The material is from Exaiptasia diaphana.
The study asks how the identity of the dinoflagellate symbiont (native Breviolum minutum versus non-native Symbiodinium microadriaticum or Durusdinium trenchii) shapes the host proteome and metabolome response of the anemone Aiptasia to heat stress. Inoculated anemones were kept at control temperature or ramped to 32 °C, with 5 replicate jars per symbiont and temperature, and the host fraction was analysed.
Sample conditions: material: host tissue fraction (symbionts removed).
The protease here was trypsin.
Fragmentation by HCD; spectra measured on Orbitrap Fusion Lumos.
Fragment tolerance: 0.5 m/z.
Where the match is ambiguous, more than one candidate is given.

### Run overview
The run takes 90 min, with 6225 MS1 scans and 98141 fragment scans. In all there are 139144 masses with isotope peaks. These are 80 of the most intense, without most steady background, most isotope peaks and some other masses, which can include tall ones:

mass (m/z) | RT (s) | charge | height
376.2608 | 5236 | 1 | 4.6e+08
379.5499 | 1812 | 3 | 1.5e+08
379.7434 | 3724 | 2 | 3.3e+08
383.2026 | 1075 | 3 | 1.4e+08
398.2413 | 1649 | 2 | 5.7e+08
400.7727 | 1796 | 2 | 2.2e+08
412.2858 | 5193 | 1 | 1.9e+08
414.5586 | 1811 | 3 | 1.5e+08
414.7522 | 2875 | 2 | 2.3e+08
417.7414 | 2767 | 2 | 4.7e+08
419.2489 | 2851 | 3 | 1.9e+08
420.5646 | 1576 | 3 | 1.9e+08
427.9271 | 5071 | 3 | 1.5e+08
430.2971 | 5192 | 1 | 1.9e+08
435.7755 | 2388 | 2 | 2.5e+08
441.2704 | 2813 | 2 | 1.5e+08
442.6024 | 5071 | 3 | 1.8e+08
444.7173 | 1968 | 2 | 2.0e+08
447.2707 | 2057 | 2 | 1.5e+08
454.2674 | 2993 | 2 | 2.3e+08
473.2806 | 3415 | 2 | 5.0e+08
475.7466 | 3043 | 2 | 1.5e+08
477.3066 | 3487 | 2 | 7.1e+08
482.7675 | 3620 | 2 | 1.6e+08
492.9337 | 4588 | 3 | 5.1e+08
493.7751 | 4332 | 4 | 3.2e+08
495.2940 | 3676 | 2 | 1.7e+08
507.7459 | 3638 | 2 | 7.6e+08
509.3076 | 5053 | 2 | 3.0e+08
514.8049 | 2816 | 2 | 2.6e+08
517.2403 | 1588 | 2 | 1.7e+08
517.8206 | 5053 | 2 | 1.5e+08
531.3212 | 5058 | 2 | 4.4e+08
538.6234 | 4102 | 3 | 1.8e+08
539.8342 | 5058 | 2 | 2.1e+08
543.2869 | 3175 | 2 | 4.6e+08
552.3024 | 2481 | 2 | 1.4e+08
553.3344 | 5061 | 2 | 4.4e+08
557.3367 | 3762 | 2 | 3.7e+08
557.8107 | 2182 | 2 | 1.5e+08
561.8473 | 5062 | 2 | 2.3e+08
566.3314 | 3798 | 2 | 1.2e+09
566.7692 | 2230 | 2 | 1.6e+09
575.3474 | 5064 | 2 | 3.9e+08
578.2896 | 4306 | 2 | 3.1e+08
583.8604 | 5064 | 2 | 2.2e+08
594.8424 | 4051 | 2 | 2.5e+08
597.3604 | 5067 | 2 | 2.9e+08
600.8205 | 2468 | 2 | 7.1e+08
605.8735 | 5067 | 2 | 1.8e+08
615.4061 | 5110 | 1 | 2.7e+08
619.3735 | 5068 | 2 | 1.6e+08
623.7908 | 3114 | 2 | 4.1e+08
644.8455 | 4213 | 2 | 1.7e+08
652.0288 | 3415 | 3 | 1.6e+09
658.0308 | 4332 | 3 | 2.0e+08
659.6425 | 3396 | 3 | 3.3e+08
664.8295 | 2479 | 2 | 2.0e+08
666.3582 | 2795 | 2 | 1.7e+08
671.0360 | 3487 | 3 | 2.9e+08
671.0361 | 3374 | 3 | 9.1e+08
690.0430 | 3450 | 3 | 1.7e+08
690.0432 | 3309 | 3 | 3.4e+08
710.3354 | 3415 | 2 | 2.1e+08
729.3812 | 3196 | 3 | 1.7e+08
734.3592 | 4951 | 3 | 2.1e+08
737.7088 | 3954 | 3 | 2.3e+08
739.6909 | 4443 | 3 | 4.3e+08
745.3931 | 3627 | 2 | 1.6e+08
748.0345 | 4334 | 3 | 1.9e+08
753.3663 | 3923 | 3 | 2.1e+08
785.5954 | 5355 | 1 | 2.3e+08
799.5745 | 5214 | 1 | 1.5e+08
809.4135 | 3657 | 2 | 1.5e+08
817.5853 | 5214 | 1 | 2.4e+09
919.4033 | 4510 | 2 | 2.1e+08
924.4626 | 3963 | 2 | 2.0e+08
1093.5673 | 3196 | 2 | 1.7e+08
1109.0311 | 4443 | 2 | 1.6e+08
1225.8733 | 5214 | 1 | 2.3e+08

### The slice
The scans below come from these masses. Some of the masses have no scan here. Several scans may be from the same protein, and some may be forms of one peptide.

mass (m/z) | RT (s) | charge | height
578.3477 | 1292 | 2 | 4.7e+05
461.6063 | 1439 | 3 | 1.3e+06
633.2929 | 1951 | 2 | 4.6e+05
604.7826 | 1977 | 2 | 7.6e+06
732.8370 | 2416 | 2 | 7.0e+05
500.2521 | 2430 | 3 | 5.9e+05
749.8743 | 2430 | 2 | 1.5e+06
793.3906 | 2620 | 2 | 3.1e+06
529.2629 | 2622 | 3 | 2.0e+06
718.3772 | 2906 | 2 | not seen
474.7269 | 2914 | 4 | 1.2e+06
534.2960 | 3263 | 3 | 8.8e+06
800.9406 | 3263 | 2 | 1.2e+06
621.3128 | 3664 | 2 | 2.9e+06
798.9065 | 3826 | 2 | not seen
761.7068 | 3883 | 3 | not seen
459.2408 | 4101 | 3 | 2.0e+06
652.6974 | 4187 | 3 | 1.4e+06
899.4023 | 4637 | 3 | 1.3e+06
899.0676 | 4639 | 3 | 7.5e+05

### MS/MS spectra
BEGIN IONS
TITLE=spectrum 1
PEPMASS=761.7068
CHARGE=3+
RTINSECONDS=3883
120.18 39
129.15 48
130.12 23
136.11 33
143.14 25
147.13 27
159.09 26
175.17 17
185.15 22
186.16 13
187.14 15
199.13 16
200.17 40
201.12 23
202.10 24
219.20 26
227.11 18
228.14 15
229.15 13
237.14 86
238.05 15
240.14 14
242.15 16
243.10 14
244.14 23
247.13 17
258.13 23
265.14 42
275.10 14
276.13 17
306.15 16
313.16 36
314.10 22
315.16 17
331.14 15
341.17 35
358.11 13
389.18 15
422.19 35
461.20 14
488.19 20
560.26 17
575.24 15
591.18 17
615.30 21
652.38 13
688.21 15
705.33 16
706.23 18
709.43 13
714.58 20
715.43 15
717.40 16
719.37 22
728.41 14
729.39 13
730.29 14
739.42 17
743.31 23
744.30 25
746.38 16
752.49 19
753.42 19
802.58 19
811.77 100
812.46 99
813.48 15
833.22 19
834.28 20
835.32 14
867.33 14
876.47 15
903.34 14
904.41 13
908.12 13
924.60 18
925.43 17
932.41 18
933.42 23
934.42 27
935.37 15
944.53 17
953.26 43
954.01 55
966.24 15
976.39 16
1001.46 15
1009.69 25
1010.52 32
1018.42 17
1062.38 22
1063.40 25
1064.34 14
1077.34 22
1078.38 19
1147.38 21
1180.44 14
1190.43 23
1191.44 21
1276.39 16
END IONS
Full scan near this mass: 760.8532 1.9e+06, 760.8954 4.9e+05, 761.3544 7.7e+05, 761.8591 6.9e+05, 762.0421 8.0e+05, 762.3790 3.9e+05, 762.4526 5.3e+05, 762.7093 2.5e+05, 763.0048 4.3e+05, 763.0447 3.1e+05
Fragment assignments: y14++ = 811.77 | a2 = 237.14 | y17++ = 953.26 | b2 = 265.14 | immonium Y = 136.11 | immonium W = 159.09 | y10 = 1190.43 | y9 = 1077.34 | y10 13C = 1191.44 | y1 = 175.17 | b2-H2O = 247.13 | y5 = 560.26 | y6 = 746.38 | y15++ = 876.47 | y6-H2O or y19+++ = 728.41 | y4 = 461.20
First choice: TYIGPEPPHTLSDEWVQASR 98%

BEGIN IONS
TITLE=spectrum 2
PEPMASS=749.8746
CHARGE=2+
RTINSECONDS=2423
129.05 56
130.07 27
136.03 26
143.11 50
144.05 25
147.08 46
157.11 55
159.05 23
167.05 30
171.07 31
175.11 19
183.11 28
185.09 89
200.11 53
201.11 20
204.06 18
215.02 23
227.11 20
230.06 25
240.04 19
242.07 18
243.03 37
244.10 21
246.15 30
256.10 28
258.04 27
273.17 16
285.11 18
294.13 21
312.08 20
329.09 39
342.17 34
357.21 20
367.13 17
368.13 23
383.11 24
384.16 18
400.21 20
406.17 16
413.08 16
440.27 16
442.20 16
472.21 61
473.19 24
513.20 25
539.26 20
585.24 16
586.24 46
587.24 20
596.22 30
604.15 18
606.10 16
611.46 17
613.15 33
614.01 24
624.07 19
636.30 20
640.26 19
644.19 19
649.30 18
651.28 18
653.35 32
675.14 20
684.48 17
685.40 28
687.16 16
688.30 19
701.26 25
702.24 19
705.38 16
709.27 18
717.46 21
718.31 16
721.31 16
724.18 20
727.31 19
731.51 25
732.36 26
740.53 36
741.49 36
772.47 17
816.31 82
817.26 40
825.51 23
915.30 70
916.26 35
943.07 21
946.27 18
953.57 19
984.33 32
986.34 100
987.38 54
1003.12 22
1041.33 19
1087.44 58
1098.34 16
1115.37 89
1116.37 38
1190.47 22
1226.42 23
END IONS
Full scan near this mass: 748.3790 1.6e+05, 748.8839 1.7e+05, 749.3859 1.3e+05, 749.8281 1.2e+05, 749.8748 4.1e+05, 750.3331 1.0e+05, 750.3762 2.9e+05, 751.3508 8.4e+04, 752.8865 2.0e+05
Fragment assignments: y9 = 986.34 | y10 = 1115.37 | b2 = 185.09 | y7 = 816.31 | y8 = 915.30 | y4 = 472.21 | y1-H2O = 129.05 | a2 = 157.11 | y9 13C = 987.38 | y5 = 586.24 | y1 = 147.08 | y7 13C = 817.26 | y10 13C = 1116.37 | p-H2O++ = 740.53 | y8 13C = 916.26 | y2 = 246.15 | b2-H2O = 167.05 | b3 = 256.10 | y6 = 701.26 | b5 = 513.20 | y4 13C = 473.19 | y5 13C = 587.24 | b4 = 384.16 | b4-NH3 = 367.13
First choice: ALAQEAVDDNPEVK 99%

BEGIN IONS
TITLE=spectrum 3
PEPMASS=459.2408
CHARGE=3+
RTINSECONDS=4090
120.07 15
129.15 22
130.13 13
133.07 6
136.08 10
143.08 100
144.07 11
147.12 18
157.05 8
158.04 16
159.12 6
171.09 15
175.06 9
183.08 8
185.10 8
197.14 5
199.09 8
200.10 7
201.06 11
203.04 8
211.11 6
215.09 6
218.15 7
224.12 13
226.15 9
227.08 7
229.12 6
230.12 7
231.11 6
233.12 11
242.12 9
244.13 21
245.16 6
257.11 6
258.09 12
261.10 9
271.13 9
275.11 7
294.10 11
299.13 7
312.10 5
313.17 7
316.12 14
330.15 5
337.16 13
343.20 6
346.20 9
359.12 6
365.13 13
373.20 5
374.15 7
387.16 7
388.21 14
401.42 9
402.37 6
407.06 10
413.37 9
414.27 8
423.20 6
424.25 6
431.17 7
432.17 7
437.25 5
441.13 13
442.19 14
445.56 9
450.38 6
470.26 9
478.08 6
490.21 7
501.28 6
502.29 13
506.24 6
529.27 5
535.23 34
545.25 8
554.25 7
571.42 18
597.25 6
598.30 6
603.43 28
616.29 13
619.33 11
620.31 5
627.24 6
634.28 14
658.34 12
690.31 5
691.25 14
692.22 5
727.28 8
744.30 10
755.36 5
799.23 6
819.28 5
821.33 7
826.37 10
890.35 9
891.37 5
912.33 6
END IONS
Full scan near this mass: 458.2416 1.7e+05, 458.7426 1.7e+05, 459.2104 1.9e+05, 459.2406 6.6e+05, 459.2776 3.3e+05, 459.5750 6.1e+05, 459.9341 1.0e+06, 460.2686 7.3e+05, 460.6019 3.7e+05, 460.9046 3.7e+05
Fragment assignments: a2 = 143.08 | y10++ = 603.43 | y1-H2O = 129.15 | y1 = 147.12 | immonium F = 120.07 | b2 = 171.09 | y5 = 691.25 | y8++ = 502.29 | b3 = 258.09 | y2 = 294.10 | y3 = 407.06 | y5++ = 346.20 | y7++ = 445.56 | y7 = 890.35 | y4 = 554.25 | a3 = 230.12 | y6 = 819.28 | y7 13C = 891.37 | b4 = 373.20 | y5 13C = 692.22
First choice: GISDLAQHFLM[+15.9949]K 99%

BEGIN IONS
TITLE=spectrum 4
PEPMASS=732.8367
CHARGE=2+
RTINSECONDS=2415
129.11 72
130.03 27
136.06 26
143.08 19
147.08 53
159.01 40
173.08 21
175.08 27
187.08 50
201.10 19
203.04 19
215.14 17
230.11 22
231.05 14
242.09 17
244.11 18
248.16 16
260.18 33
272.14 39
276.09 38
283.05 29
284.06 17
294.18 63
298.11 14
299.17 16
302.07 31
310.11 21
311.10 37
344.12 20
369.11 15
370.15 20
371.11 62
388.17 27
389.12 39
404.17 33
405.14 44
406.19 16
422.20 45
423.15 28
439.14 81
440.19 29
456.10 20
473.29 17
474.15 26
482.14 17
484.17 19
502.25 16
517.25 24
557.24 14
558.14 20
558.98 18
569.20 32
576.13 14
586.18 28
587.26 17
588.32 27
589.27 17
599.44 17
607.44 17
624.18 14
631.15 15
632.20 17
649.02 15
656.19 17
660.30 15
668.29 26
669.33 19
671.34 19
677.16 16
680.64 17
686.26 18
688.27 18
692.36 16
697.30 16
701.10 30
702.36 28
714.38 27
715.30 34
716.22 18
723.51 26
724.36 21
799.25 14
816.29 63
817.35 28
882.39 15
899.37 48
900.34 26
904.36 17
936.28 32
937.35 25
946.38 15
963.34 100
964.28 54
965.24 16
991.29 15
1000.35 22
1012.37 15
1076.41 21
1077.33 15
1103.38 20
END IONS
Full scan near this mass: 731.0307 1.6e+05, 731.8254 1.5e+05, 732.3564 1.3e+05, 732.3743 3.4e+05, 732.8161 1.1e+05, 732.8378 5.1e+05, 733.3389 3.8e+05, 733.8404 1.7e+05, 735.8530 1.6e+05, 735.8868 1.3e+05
Fragment assignments: y8 = 963.34 | y1-H2O = 129.11 | y7 = 816.29 | b4-H2O = 371.11 | y8 13C = 964.28 | y1 = 147.08 | b2 = 187.08 | a2 = 159.01 | b4 = 389.12 | y2 = 260.18 | b3 = 302.07 | y6 = 702.36 | y7 13C = 817.35 | y5 = 588.32 | y3 = 388.17 | a5 = 474.15 | y4 = 517.25 | y9 = 1076.41 | b5-H2O = 484.17 | b5 = 502.25 | y8-NH3 = 946.38
First choice: DADSIM[+15.9949]NNAEQLK 99%

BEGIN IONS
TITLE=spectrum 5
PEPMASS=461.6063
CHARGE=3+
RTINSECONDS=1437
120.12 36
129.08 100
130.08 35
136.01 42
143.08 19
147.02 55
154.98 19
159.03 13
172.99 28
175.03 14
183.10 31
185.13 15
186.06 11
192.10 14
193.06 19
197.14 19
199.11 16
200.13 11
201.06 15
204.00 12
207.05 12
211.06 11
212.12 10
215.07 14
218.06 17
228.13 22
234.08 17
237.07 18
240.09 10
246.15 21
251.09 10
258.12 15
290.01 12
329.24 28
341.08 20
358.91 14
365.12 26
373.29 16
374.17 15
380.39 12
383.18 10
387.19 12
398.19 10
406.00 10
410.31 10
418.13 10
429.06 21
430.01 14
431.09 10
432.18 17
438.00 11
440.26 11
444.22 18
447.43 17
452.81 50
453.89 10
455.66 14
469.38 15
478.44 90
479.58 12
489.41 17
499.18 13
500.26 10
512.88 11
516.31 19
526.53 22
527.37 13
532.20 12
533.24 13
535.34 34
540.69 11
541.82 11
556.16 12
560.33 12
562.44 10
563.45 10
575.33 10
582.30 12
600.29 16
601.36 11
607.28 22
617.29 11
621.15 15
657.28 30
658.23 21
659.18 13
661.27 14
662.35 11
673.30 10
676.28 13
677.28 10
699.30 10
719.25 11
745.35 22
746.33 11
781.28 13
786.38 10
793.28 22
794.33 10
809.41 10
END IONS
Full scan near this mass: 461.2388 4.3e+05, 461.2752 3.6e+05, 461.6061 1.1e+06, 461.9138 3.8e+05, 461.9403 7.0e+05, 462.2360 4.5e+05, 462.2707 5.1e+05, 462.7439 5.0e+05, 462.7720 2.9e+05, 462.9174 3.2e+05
Fragment assignments: y1-H2O = 129.08 | y8++ = 478.44 | y1 = 147.02 | y9++ = 535.34 | b2-H2O = 183.10 | y6 = 745.35 | y4 = 489.41 | y6++ = 373.29 | b2 = 201.06 | y6 13C = 746.33 | y5 = 617.29
First choice: EALNPIKQDVKK 99%

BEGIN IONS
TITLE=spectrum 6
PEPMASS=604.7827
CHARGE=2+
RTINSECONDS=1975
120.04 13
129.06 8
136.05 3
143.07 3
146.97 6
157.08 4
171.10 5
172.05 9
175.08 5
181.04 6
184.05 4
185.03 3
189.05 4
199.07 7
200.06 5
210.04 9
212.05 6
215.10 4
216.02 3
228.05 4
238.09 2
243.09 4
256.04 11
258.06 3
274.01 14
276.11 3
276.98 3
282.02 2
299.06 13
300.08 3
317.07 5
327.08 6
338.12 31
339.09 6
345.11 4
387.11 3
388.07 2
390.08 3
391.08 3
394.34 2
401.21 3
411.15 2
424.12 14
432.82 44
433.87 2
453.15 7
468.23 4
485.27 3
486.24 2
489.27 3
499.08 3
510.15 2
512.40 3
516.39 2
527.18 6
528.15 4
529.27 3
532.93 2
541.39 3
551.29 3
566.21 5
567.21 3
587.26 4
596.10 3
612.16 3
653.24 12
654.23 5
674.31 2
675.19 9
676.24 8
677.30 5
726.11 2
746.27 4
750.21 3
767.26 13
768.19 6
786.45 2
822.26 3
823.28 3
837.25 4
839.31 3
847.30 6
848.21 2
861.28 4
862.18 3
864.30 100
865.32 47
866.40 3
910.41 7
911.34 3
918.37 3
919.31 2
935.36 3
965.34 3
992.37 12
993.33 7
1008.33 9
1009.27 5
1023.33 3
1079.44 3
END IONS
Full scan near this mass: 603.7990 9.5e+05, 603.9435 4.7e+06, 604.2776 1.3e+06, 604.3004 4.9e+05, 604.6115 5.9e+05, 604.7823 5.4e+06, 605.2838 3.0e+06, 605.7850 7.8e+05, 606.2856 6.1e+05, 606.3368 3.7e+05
Fragment assignments: y7 = 864.30 | y7 13C = 865.32 | y7++ = 432.82 | y2 = 338.12 | b3 = 274.01 | b5-H2O = 424.12 | y6 = 767.26 | y5 = 653.24 | y9 = 992.37 | b3-H2O = 256.04 | b2-H2O = 199.07 | y3 = 453.15 | y9 13C = 993.33 | y6 13C = 768.19 | y7-NH3 = 847.30 | a4 = 317.07 | y5 13C = 654.23 | y1 = 175.08 | y4 = 566.21 | b4 = 345.11 | a2 = 189.05 | y10 = 1079.44 | y8 = 935.36 | immonium Y = 136.05 | y8-NH3 = 918.37 | y7-NH3 13C = 848.21
First choice: ESGAPNSLDYR 99%

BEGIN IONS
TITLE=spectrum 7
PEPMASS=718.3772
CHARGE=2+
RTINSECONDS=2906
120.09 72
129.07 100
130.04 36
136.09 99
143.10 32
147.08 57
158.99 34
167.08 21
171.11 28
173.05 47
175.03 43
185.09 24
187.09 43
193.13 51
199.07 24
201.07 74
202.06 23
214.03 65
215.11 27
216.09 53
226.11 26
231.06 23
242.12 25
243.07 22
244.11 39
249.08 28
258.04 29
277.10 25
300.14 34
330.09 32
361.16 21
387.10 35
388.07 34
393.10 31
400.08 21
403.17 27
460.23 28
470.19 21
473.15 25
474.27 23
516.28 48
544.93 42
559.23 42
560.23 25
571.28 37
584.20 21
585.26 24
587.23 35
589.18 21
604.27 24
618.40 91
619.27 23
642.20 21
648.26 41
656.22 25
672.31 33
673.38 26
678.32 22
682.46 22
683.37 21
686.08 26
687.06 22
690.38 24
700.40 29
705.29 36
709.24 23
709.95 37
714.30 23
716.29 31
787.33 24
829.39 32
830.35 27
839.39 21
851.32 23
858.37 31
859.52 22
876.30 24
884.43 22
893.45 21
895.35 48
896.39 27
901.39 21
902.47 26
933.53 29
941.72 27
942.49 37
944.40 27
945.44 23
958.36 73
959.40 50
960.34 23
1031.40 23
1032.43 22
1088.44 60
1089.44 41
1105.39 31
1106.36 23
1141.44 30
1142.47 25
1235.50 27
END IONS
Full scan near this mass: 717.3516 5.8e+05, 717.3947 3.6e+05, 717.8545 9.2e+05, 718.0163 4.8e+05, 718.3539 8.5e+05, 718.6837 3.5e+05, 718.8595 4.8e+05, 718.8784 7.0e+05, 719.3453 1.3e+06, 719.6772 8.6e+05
Fragment assignments: y1-H2O = 129.07 | y11++ = 618.40 | b2 = 201.07 | immonium F = 120.09 | y10 = 1088.44 | y1 = 147.08 | y4 = 516.28 | a2 = 173.05 | y10++ = 544.93 | y10 13C = 1089.44 | y5 = 587.23 | b4-H2O = 387.10 | b3-H2O = 330.09 | y7 = 829.39 | y6 = 716.29 | y2-NH3 = 258.04 | y8 = 944.40 | y11 = 1235.50 | y3 = 403.17 | b9-H2O = 902.47 | p-H2O++ = 709.24 | y9 = 1031.40 | b6-H2O = 589.18
First choice: AEFGSDLEALKQK 99%

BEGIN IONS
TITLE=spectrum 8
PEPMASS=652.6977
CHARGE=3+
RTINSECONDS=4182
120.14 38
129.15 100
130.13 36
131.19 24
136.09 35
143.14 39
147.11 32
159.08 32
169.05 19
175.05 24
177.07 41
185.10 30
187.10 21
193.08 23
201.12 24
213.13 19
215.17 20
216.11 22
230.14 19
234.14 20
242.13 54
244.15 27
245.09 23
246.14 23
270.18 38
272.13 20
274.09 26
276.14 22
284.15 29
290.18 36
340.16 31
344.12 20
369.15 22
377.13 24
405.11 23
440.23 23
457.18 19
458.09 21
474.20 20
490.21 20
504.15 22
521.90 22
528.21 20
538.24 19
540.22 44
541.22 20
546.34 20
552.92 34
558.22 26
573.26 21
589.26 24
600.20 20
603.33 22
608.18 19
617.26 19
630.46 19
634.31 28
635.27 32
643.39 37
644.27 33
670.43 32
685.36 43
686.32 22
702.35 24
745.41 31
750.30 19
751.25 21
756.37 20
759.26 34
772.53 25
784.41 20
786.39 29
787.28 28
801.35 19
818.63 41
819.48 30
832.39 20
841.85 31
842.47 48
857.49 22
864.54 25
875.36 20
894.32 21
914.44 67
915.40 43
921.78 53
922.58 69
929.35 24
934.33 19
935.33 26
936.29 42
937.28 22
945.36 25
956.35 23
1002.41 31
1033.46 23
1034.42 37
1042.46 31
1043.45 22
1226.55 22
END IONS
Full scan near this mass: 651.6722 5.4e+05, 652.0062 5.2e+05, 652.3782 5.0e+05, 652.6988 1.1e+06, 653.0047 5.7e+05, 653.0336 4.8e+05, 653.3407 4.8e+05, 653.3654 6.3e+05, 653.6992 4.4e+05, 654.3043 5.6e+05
Fragment assignments: y1-H2O = 129.15 | y8 or b8 = 914.44 | y16++ = 921.78 | y15++ = 842.47 | y1 = 147.11 | y12++ = 670.43 | b9 or y9 = 1042.46 | b2 = 274.09 | y5 = 589.26 | y3 = 377.13 | y6 = 702.35 | y2 = 276.14 | y9++ or b9++ = 521.90 | y8++ or b8++ = 458.09 | y4 = 490.21 | y14++ = 784.41 | b7 = 801.35 | b5 = 617.26
First choice: IC[+57.0215]DEVIALKPDLVITEK 99%

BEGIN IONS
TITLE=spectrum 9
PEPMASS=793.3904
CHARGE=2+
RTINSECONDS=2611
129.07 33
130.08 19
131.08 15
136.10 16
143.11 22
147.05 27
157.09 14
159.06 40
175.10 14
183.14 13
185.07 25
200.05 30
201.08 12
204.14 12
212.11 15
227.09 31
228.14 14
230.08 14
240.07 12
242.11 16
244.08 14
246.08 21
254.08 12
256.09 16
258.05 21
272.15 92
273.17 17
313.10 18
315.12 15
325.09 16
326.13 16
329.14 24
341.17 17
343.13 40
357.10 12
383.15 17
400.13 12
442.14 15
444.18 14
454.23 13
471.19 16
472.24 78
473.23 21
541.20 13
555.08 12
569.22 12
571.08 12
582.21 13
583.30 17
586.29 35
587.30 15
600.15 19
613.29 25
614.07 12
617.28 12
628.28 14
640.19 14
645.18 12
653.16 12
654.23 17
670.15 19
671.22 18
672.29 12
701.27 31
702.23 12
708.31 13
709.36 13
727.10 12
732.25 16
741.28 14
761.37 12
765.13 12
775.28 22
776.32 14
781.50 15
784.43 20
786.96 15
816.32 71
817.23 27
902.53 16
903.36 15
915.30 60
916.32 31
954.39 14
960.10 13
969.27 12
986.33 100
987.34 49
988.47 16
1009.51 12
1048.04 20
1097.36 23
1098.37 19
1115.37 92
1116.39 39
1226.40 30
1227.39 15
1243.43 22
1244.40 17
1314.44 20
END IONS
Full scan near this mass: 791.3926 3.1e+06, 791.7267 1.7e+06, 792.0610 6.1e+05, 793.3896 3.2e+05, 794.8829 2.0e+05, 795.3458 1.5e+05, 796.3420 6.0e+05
Compared with scan 2, the neutral mass is about 87.03 Da heavier. Recurring here: scan 2's y2, y4, y5, y6, y7, y8, y9 and y10. Shifted by that mass: that scan's b2 to 272.15 (b3 here), b3 to 343.13 (b4 here), b4 to 471.19 (b5 here), b5 to 600.15 (b6 here).
Fragment assignments: y9 = 986.33 | b3 = 272.15 | y10 = 1115.37 | y4 = 472.24 | y7 = 816.32 | y8 = 915.30 | y9 13C = 987.34 | b2 = 159.06 | b4 = 343.13 | y10 13C = 1116.39 | y5 = 586.29 | y1-H2O = 129.07 | y8 13C = 916.32 | y6 = 701.27 | y1 = 147.05 | y7 13C = 817.23 | y11 = 1243.43 | y4 13C = 473.23 | y2 = 246.08 | y12 = 1314.44 | p-H2O++ = 784.43 | b6 = 600.15 | b7-NH3 = 654.23 | b6-NH3 = 583.30 | y11 13C = 1244.40 | b5 = 471.19 | b4-H2O = 325.09 | y5 13C = 587.30 | a4 = 315.12 | a3 = 244.08 | y4-H2O or b5-NH3 = 454.23 | b6-H2O = 582.21 | b3-H2O = 254.08 | y5-NH3 = 569.22 | y6 13C = 702.23
First choice: SALAQEAVDDNPEVK 99%

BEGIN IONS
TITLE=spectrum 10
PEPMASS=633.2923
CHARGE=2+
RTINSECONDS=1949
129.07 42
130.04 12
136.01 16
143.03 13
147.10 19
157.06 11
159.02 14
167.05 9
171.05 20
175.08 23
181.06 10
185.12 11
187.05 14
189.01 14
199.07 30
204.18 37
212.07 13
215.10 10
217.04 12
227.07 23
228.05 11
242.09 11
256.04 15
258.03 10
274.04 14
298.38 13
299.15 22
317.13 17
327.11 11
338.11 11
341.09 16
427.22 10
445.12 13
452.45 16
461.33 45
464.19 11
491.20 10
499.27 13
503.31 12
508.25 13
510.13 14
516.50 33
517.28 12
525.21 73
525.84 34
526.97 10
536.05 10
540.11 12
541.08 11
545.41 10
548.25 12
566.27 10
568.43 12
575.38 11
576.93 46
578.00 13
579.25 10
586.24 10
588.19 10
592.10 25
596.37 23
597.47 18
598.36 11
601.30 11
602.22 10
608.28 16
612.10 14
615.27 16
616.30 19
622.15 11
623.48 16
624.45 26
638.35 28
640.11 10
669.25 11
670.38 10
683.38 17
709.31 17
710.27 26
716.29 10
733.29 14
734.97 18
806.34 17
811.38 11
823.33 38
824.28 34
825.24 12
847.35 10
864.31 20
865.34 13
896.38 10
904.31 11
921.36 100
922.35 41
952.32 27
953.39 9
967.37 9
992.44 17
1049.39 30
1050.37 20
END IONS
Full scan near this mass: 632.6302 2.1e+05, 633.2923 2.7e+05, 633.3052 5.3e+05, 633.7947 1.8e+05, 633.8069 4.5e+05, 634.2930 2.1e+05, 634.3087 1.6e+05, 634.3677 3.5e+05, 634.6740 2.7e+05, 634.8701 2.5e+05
Compared with scan 6, this peptide measures about 57.02 Da heavier. The peaks in common include scan 6's b3, y1 and y2. Shifted by that mass, divided by the ion's charge: that scan's y3 to 510.13, y5 to 710.27, y6 to 824.28, y7 to 921.36, y7++ to 461.33.
Fragment assignments: y7 = 921.36 | y9++ = 525.21 | y7++ = 461.33 | y7 13C = 922.35 | y6 = 824.28 | b2-H2O = 199.07 | y9 = 1049.39 | y5 = 710.27 | p-H2O++ = 624.45 | y1 = 175.08 | y9 13C = 1050.37 | y8 = 992.44 | y6-H2O = 806.34 | immonium Y = 136.01 | b3-H2O = 256.04 | y3 = 510.13 | a2 = 189.01 | b3 = 274.04 | y6 13C = 825.24 | b2 = 217.04 | y2 = 338.11 | b4-H2O = 327.11 | y1-H2O = 157.06 | y7-NH3 = 904.31
First choice: ESGAPNSLD[+57.0215]YR 70%

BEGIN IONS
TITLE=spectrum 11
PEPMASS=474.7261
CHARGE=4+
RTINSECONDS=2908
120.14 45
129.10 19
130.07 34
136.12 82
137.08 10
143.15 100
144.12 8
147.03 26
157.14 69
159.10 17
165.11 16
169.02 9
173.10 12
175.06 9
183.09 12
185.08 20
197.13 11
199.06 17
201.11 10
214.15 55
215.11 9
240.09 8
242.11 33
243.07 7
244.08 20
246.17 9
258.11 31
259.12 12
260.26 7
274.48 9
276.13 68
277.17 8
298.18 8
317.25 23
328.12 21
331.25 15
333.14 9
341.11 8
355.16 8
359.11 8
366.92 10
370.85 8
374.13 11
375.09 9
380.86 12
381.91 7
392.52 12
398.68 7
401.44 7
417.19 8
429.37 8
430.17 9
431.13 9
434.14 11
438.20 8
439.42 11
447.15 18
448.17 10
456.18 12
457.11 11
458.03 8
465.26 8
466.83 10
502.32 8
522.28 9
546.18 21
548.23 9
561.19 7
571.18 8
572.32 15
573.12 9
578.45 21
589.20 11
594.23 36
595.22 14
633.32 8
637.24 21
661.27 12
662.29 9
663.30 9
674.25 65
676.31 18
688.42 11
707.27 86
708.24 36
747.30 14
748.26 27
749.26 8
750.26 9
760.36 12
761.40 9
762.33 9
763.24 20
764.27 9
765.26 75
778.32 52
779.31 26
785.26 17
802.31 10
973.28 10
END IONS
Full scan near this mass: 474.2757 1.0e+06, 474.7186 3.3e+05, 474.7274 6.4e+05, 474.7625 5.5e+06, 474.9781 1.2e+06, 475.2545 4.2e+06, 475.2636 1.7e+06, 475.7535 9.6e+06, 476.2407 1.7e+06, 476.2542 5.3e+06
Fragment assignments: immonium Y = 136.12 | y1 = 147.03 | y3 = 317.25 | y1-H2O = 129.10 | y11++ = 676.31 | immonium W = 159.10 | y6 = 661.27 | y7 = 760.36 | b8 = 973.28 | b4 = 430.17 | y2 = 246.17
First choice: EDGKDWQNYVENTAVK 75% / PSLSLYEDQVGQMDWK 5%

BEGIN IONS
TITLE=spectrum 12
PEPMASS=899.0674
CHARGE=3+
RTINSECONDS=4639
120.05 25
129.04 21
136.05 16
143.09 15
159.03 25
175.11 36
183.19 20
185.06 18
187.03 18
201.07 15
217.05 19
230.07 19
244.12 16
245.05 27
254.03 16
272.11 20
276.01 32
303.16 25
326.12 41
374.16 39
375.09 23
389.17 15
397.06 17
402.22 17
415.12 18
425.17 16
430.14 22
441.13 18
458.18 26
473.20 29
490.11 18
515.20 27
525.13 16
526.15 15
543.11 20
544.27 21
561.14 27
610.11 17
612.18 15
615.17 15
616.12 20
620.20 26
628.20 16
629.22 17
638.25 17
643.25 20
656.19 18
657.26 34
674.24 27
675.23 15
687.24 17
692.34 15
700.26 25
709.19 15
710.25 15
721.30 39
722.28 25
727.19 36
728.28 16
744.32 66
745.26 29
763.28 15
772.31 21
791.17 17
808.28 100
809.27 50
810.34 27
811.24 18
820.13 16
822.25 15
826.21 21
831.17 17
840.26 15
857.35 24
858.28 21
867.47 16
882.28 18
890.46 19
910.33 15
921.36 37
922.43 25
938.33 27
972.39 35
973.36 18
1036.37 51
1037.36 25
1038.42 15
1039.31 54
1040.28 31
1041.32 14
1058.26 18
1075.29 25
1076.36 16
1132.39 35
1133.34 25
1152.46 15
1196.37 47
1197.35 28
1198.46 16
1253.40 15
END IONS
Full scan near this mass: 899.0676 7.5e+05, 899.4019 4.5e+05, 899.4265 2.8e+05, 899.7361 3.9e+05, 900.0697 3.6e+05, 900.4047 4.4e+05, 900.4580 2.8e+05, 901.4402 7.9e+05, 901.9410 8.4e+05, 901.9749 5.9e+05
Fragment assignments: y7 = 808.28 | y9 = 1036.37 | y7 13C = 809.27 | y10 = 1196.37 | y6 = 721.30 | y3 = 374.16 | y8 = 921.36 | y1 = 175.11 | y21++ = 1132.39 | y4 = 473.20 | y10 13C = 1197.35 | b2 = 245.05 | b7 = 674.24 | b6 = 561.14 | y5 = 620.20 | b11 = 1075.29 | y2 = 303.16 | y8 13C = 922.43 | y9 13C = 1037.36 | b13++ = 643.25 | b6-H2O = 543.11 | a2 = 217.05 | b7-H2O = 656.19 | b4-H2O = 415.12 | b5 = 490.11 | b11 13C = 1076.36 | b7 13C = 675.23
First choice: DESTGALGDNDPIDVC[+57.0215]DISTM[+15.9949]VAQR 99%

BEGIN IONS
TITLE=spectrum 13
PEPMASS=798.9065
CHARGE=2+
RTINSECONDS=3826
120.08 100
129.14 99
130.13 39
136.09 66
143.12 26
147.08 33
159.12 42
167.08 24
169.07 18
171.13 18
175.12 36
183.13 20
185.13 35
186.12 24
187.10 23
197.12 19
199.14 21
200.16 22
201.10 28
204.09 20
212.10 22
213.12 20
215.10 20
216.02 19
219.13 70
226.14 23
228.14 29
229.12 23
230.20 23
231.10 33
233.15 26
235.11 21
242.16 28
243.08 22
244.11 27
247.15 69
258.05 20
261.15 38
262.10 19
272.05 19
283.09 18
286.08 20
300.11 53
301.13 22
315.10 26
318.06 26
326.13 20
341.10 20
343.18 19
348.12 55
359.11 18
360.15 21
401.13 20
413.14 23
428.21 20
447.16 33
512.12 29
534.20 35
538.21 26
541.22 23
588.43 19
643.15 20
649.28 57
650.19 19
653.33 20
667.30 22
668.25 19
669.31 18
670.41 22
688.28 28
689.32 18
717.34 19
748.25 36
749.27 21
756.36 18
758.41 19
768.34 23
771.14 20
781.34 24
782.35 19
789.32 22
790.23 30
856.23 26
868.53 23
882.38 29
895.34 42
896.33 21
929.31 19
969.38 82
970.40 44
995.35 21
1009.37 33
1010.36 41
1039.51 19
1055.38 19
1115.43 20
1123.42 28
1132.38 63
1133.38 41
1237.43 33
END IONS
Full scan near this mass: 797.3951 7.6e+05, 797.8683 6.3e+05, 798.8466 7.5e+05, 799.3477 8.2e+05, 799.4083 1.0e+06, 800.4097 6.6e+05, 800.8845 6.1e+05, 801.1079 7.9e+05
Fragment assignments: none made
First choice: not identified

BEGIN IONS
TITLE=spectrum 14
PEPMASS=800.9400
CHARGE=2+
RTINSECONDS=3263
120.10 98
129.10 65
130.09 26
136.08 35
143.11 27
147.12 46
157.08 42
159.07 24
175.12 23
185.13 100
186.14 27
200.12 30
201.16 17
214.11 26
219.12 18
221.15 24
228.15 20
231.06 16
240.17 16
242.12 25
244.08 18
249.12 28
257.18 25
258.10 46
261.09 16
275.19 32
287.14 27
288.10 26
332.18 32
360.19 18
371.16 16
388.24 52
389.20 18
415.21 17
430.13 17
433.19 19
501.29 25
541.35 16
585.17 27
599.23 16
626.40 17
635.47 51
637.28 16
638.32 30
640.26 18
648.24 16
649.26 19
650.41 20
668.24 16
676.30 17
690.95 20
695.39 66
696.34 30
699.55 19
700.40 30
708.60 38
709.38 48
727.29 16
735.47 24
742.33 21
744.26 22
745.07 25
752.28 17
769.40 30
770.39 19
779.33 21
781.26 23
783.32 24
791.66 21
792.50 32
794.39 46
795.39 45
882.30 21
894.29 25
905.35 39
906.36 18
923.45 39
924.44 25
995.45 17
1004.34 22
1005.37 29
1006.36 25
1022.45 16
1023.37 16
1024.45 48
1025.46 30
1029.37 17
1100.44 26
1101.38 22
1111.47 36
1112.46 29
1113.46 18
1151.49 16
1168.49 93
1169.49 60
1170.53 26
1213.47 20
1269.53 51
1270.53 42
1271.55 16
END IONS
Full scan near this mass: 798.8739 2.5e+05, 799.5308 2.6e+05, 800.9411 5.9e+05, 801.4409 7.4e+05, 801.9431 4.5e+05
Fragment assignments: b2 = 185.13 | immonium F = 120.10 | y11 = 1168.49 | y6 = 695.39 | y1-H2O = 129.10 | y11 13C = 1169.49 | y3 = 388.24 | y12++ = 635.47 | y12 = 1269.53 | y9 = 1024.45 | y7 = 794.39 | y1 = 147.12 | a2 = 157.08 | y12 13C = 1270.53 | y8 = 923.45 | y10 = 1111.47 | y2 = 275.19 | b3 = 332.18 | y5 = 638.32 | y9 13C = 1025.46 | y6 13C = 696.34 | y10 13C = 1112.46 | b11 = 1100.44 | y8 13C = 924.44 | y2-H2O = 257.18 | y4 = 501.29 | b11 13C = 1101.38 | b12 = 1213.47 | b4 = 433.19 | y3 13C = 389.20 | b4-H2O = 415.21 | y3-NH3 = 371.16
First choice: IAFTGSTEVGHIIQK 99%

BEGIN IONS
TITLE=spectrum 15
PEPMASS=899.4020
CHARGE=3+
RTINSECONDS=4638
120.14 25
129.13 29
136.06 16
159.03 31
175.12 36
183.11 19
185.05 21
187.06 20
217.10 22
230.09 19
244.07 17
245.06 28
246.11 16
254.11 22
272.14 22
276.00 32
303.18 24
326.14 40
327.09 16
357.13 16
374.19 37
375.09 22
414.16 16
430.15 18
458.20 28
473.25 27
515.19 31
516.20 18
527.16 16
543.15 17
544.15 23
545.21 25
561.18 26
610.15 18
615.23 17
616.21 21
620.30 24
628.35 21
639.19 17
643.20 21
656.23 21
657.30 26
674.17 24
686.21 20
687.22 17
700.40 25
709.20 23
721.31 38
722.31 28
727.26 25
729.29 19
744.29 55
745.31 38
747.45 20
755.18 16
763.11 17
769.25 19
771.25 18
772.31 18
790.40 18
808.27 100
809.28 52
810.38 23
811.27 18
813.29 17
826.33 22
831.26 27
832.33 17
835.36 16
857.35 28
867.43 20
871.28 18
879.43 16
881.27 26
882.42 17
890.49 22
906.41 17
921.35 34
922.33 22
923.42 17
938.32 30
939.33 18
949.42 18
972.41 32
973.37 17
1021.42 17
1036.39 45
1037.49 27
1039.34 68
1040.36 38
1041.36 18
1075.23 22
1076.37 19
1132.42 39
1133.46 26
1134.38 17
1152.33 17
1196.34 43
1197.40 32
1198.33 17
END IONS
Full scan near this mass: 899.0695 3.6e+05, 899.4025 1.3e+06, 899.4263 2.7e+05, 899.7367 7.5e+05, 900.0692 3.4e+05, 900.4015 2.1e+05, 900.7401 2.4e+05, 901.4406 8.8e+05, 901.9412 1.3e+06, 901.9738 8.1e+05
Fragment assignments: y7 = 808.27 | y7 13C = 809.28 | y9 = 1036.39 | y10 = 1196.34 | y21++ = 1132.42 | y6 = 721.31 | y3 = 374.19 | y1 = 175.12 | y8 = 921.35 | y10 13C = 1197.40 | b2 = 245.06 | y4 = 473.25 | y9 13C = 1037.49 | b6 = 561.18 | b7 = 674.17 | y2 = 303.18 | y5 = 620.30 | y8 13C = 922.33 | b11 = 1075.23 | a2 or b4++ = 217.10 | b13++ = 643.20 | b7-H2O = 656.23 | b6-H2O = 543.15
First choice: DESTGALGDNDPIDVC[+57.0215]DISTM[+15.9949]VAQR as its M+1 isotope 98%

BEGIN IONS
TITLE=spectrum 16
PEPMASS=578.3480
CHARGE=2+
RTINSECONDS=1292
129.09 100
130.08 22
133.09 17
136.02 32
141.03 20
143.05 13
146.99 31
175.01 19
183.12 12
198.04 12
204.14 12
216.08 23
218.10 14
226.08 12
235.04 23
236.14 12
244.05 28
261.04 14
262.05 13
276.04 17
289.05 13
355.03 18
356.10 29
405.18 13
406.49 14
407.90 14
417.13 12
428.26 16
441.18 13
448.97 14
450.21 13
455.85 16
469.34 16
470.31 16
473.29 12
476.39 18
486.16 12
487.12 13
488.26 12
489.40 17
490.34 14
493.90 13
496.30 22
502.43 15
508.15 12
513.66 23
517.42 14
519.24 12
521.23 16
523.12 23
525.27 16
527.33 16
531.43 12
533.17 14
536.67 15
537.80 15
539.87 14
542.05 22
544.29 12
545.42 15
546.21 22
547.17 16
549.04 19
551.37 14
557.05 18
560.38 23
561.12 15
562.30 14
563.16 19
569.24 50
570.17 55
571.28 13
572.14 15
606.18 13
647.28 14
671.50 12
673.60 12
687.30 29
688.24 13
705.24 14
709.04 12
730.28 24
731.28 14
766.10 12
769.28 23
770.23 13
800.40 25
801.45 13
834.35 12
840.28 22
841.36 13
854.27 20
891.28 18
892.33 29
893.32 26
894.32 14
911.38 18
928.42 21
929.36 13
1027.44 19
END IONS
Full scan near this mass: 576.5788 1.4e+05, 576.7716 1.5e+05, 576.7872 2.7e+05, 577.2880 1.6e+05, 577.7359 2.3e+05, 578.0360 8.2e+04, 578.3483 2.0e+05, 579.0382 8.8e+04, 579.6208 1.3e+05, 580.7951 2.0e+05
Fragment assignments: y1-H2O = 129.09 | p-NH3++ = 570.17 | p-H2O++ = 569.24 | y1 = 146.99 | b3 = 356.10 | y7 = 687.30 | y8 = 800.40 | y9 = 928.42 | y10 = 1027.44 | y9-NH3 = 911.38 | y2 = 218.10 | y8 13C = 801.45 | y7 13C = 688.24 | y3 = 289.05 | y9 13C = 929.36 | y4 = 417.13
First choice: KVQIGNVQAAK 99%

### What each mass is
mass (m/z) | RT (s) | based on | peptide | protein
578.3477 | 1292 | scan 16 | KVQIGNVQAAK | T-complex protein 1 subunit gamma (A0A913YNL1)
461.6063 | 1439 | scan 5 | EALNPIKQDVKK | Inorganic pyrophosphatase (A0A913WX55)
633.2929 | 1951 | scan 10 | ESGAPNSLD[+57.0215]YR (uncertain) | Inorganic pyrophosphatase (A0A913WX55), if the peptide is right
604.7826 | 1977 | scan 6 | ESGAPNSLDYR | Inorganic pyrophosphatase (A0A913WX55)
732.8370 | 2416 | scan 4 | DADSIM[+15.9949]NNAEQLK | Inorganic pyrophosphatase (A0A913WX55)
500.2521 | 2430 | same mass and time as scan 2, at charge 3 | ALAQEAVDDNPEVK | aldehyde dehydrogenase (NAD(+)) (A0A913Y8K8)
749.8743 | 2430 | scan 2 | ALAQEAVDDNPEVK | aldehyde dehydrogenase (NAD(+)) (A0A913Y8K8)
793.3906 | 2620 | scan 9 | SALAQEAVDDNPEVK | aldehyde dehydrogenase (NAD(+)) (A0A913Y8K8)
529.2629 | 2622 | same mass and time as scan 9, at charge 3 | SALAQEAVDDNPEVK | aldehyde dehydrogenase (NAD(+)) (A0A913Y8K8)
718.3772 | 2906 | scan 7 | AEFGSDLEALKQK | Cytochrome c oxidase subunit IV (A0A913WS89)
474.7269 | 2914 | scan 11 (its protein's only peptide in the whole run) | EDGKDWQNYVENTAVK (uncertain) | Uncharacterized protein (A0A913XZY3), if the peptide is right (rests on one peptide)
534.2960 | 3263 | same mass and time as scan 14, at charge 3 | IAFTGSTEVGHIIQK | aldehyde dehydrogenase (NAD(+)) (A0A913Y8K8)
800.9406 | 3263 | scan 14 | IAFTGSTEVGHIIQK | aldehyde dehydrogenase (NAD(+)) (A0A913Y8K8)
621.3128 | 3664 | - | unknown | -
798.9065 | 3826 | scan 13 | unknown | -
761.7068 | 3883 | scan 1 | TYIGPEPPHTLSDEWVQASR | Cytochrome c oxidase subunit IV (A0A913WS89)
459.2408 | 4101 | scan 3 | GISDLAQHFLM[+15.9949]K | T-complex protein 1 subunit gamma (A0A913YNL1)
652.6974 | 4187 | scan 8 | IC[+57.0215]DEVIALKPDLVITEK | T-complex protein 1 subunit gamma (A0A913YNL1)
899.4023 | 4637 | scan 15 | DESTGALGDNDPIDVC[+57.0215]DISTM[+15.9949]VAQR as its M+1 isotope | Inorganic pyrophosphatase (A0A913WX55)
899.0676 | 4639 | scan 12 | DESTGALGDNDPIDVC[+57.0215]DISTM[+15.9949]VAQR | Inorganic pyrophosphatase (A0A913WX55)

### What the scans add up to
- Scans 1 and 7: 2 peptides of Cytochrome c oxidase subunit IV (A0A913WS89). These scans cover residues 32-44 and 102-121 of its 139 residues.
- Scans 2, 9 and 14: 3 peptides of aldehyde dehydrogenase (NAD(+)) (A0A913Y8K8). These scans cover residues 28-42 and 265-279 of its 524 residues.
- Scans 3, 8 and 16: 3 peptides of T-complex protein 1 subunit gamma (A0A913YNL1). These scans cover residues 17-27 and 276-304 of its 547 residues.
- Scans 4, 5, 6, 12 and 15: 4 peptides of Inorganic pyrophosphatase (A0A913WX55). These scans cover residues 50-60, 108-119, 152-176 and 303-315 of its 333 residues. Scan 10 may belong here too.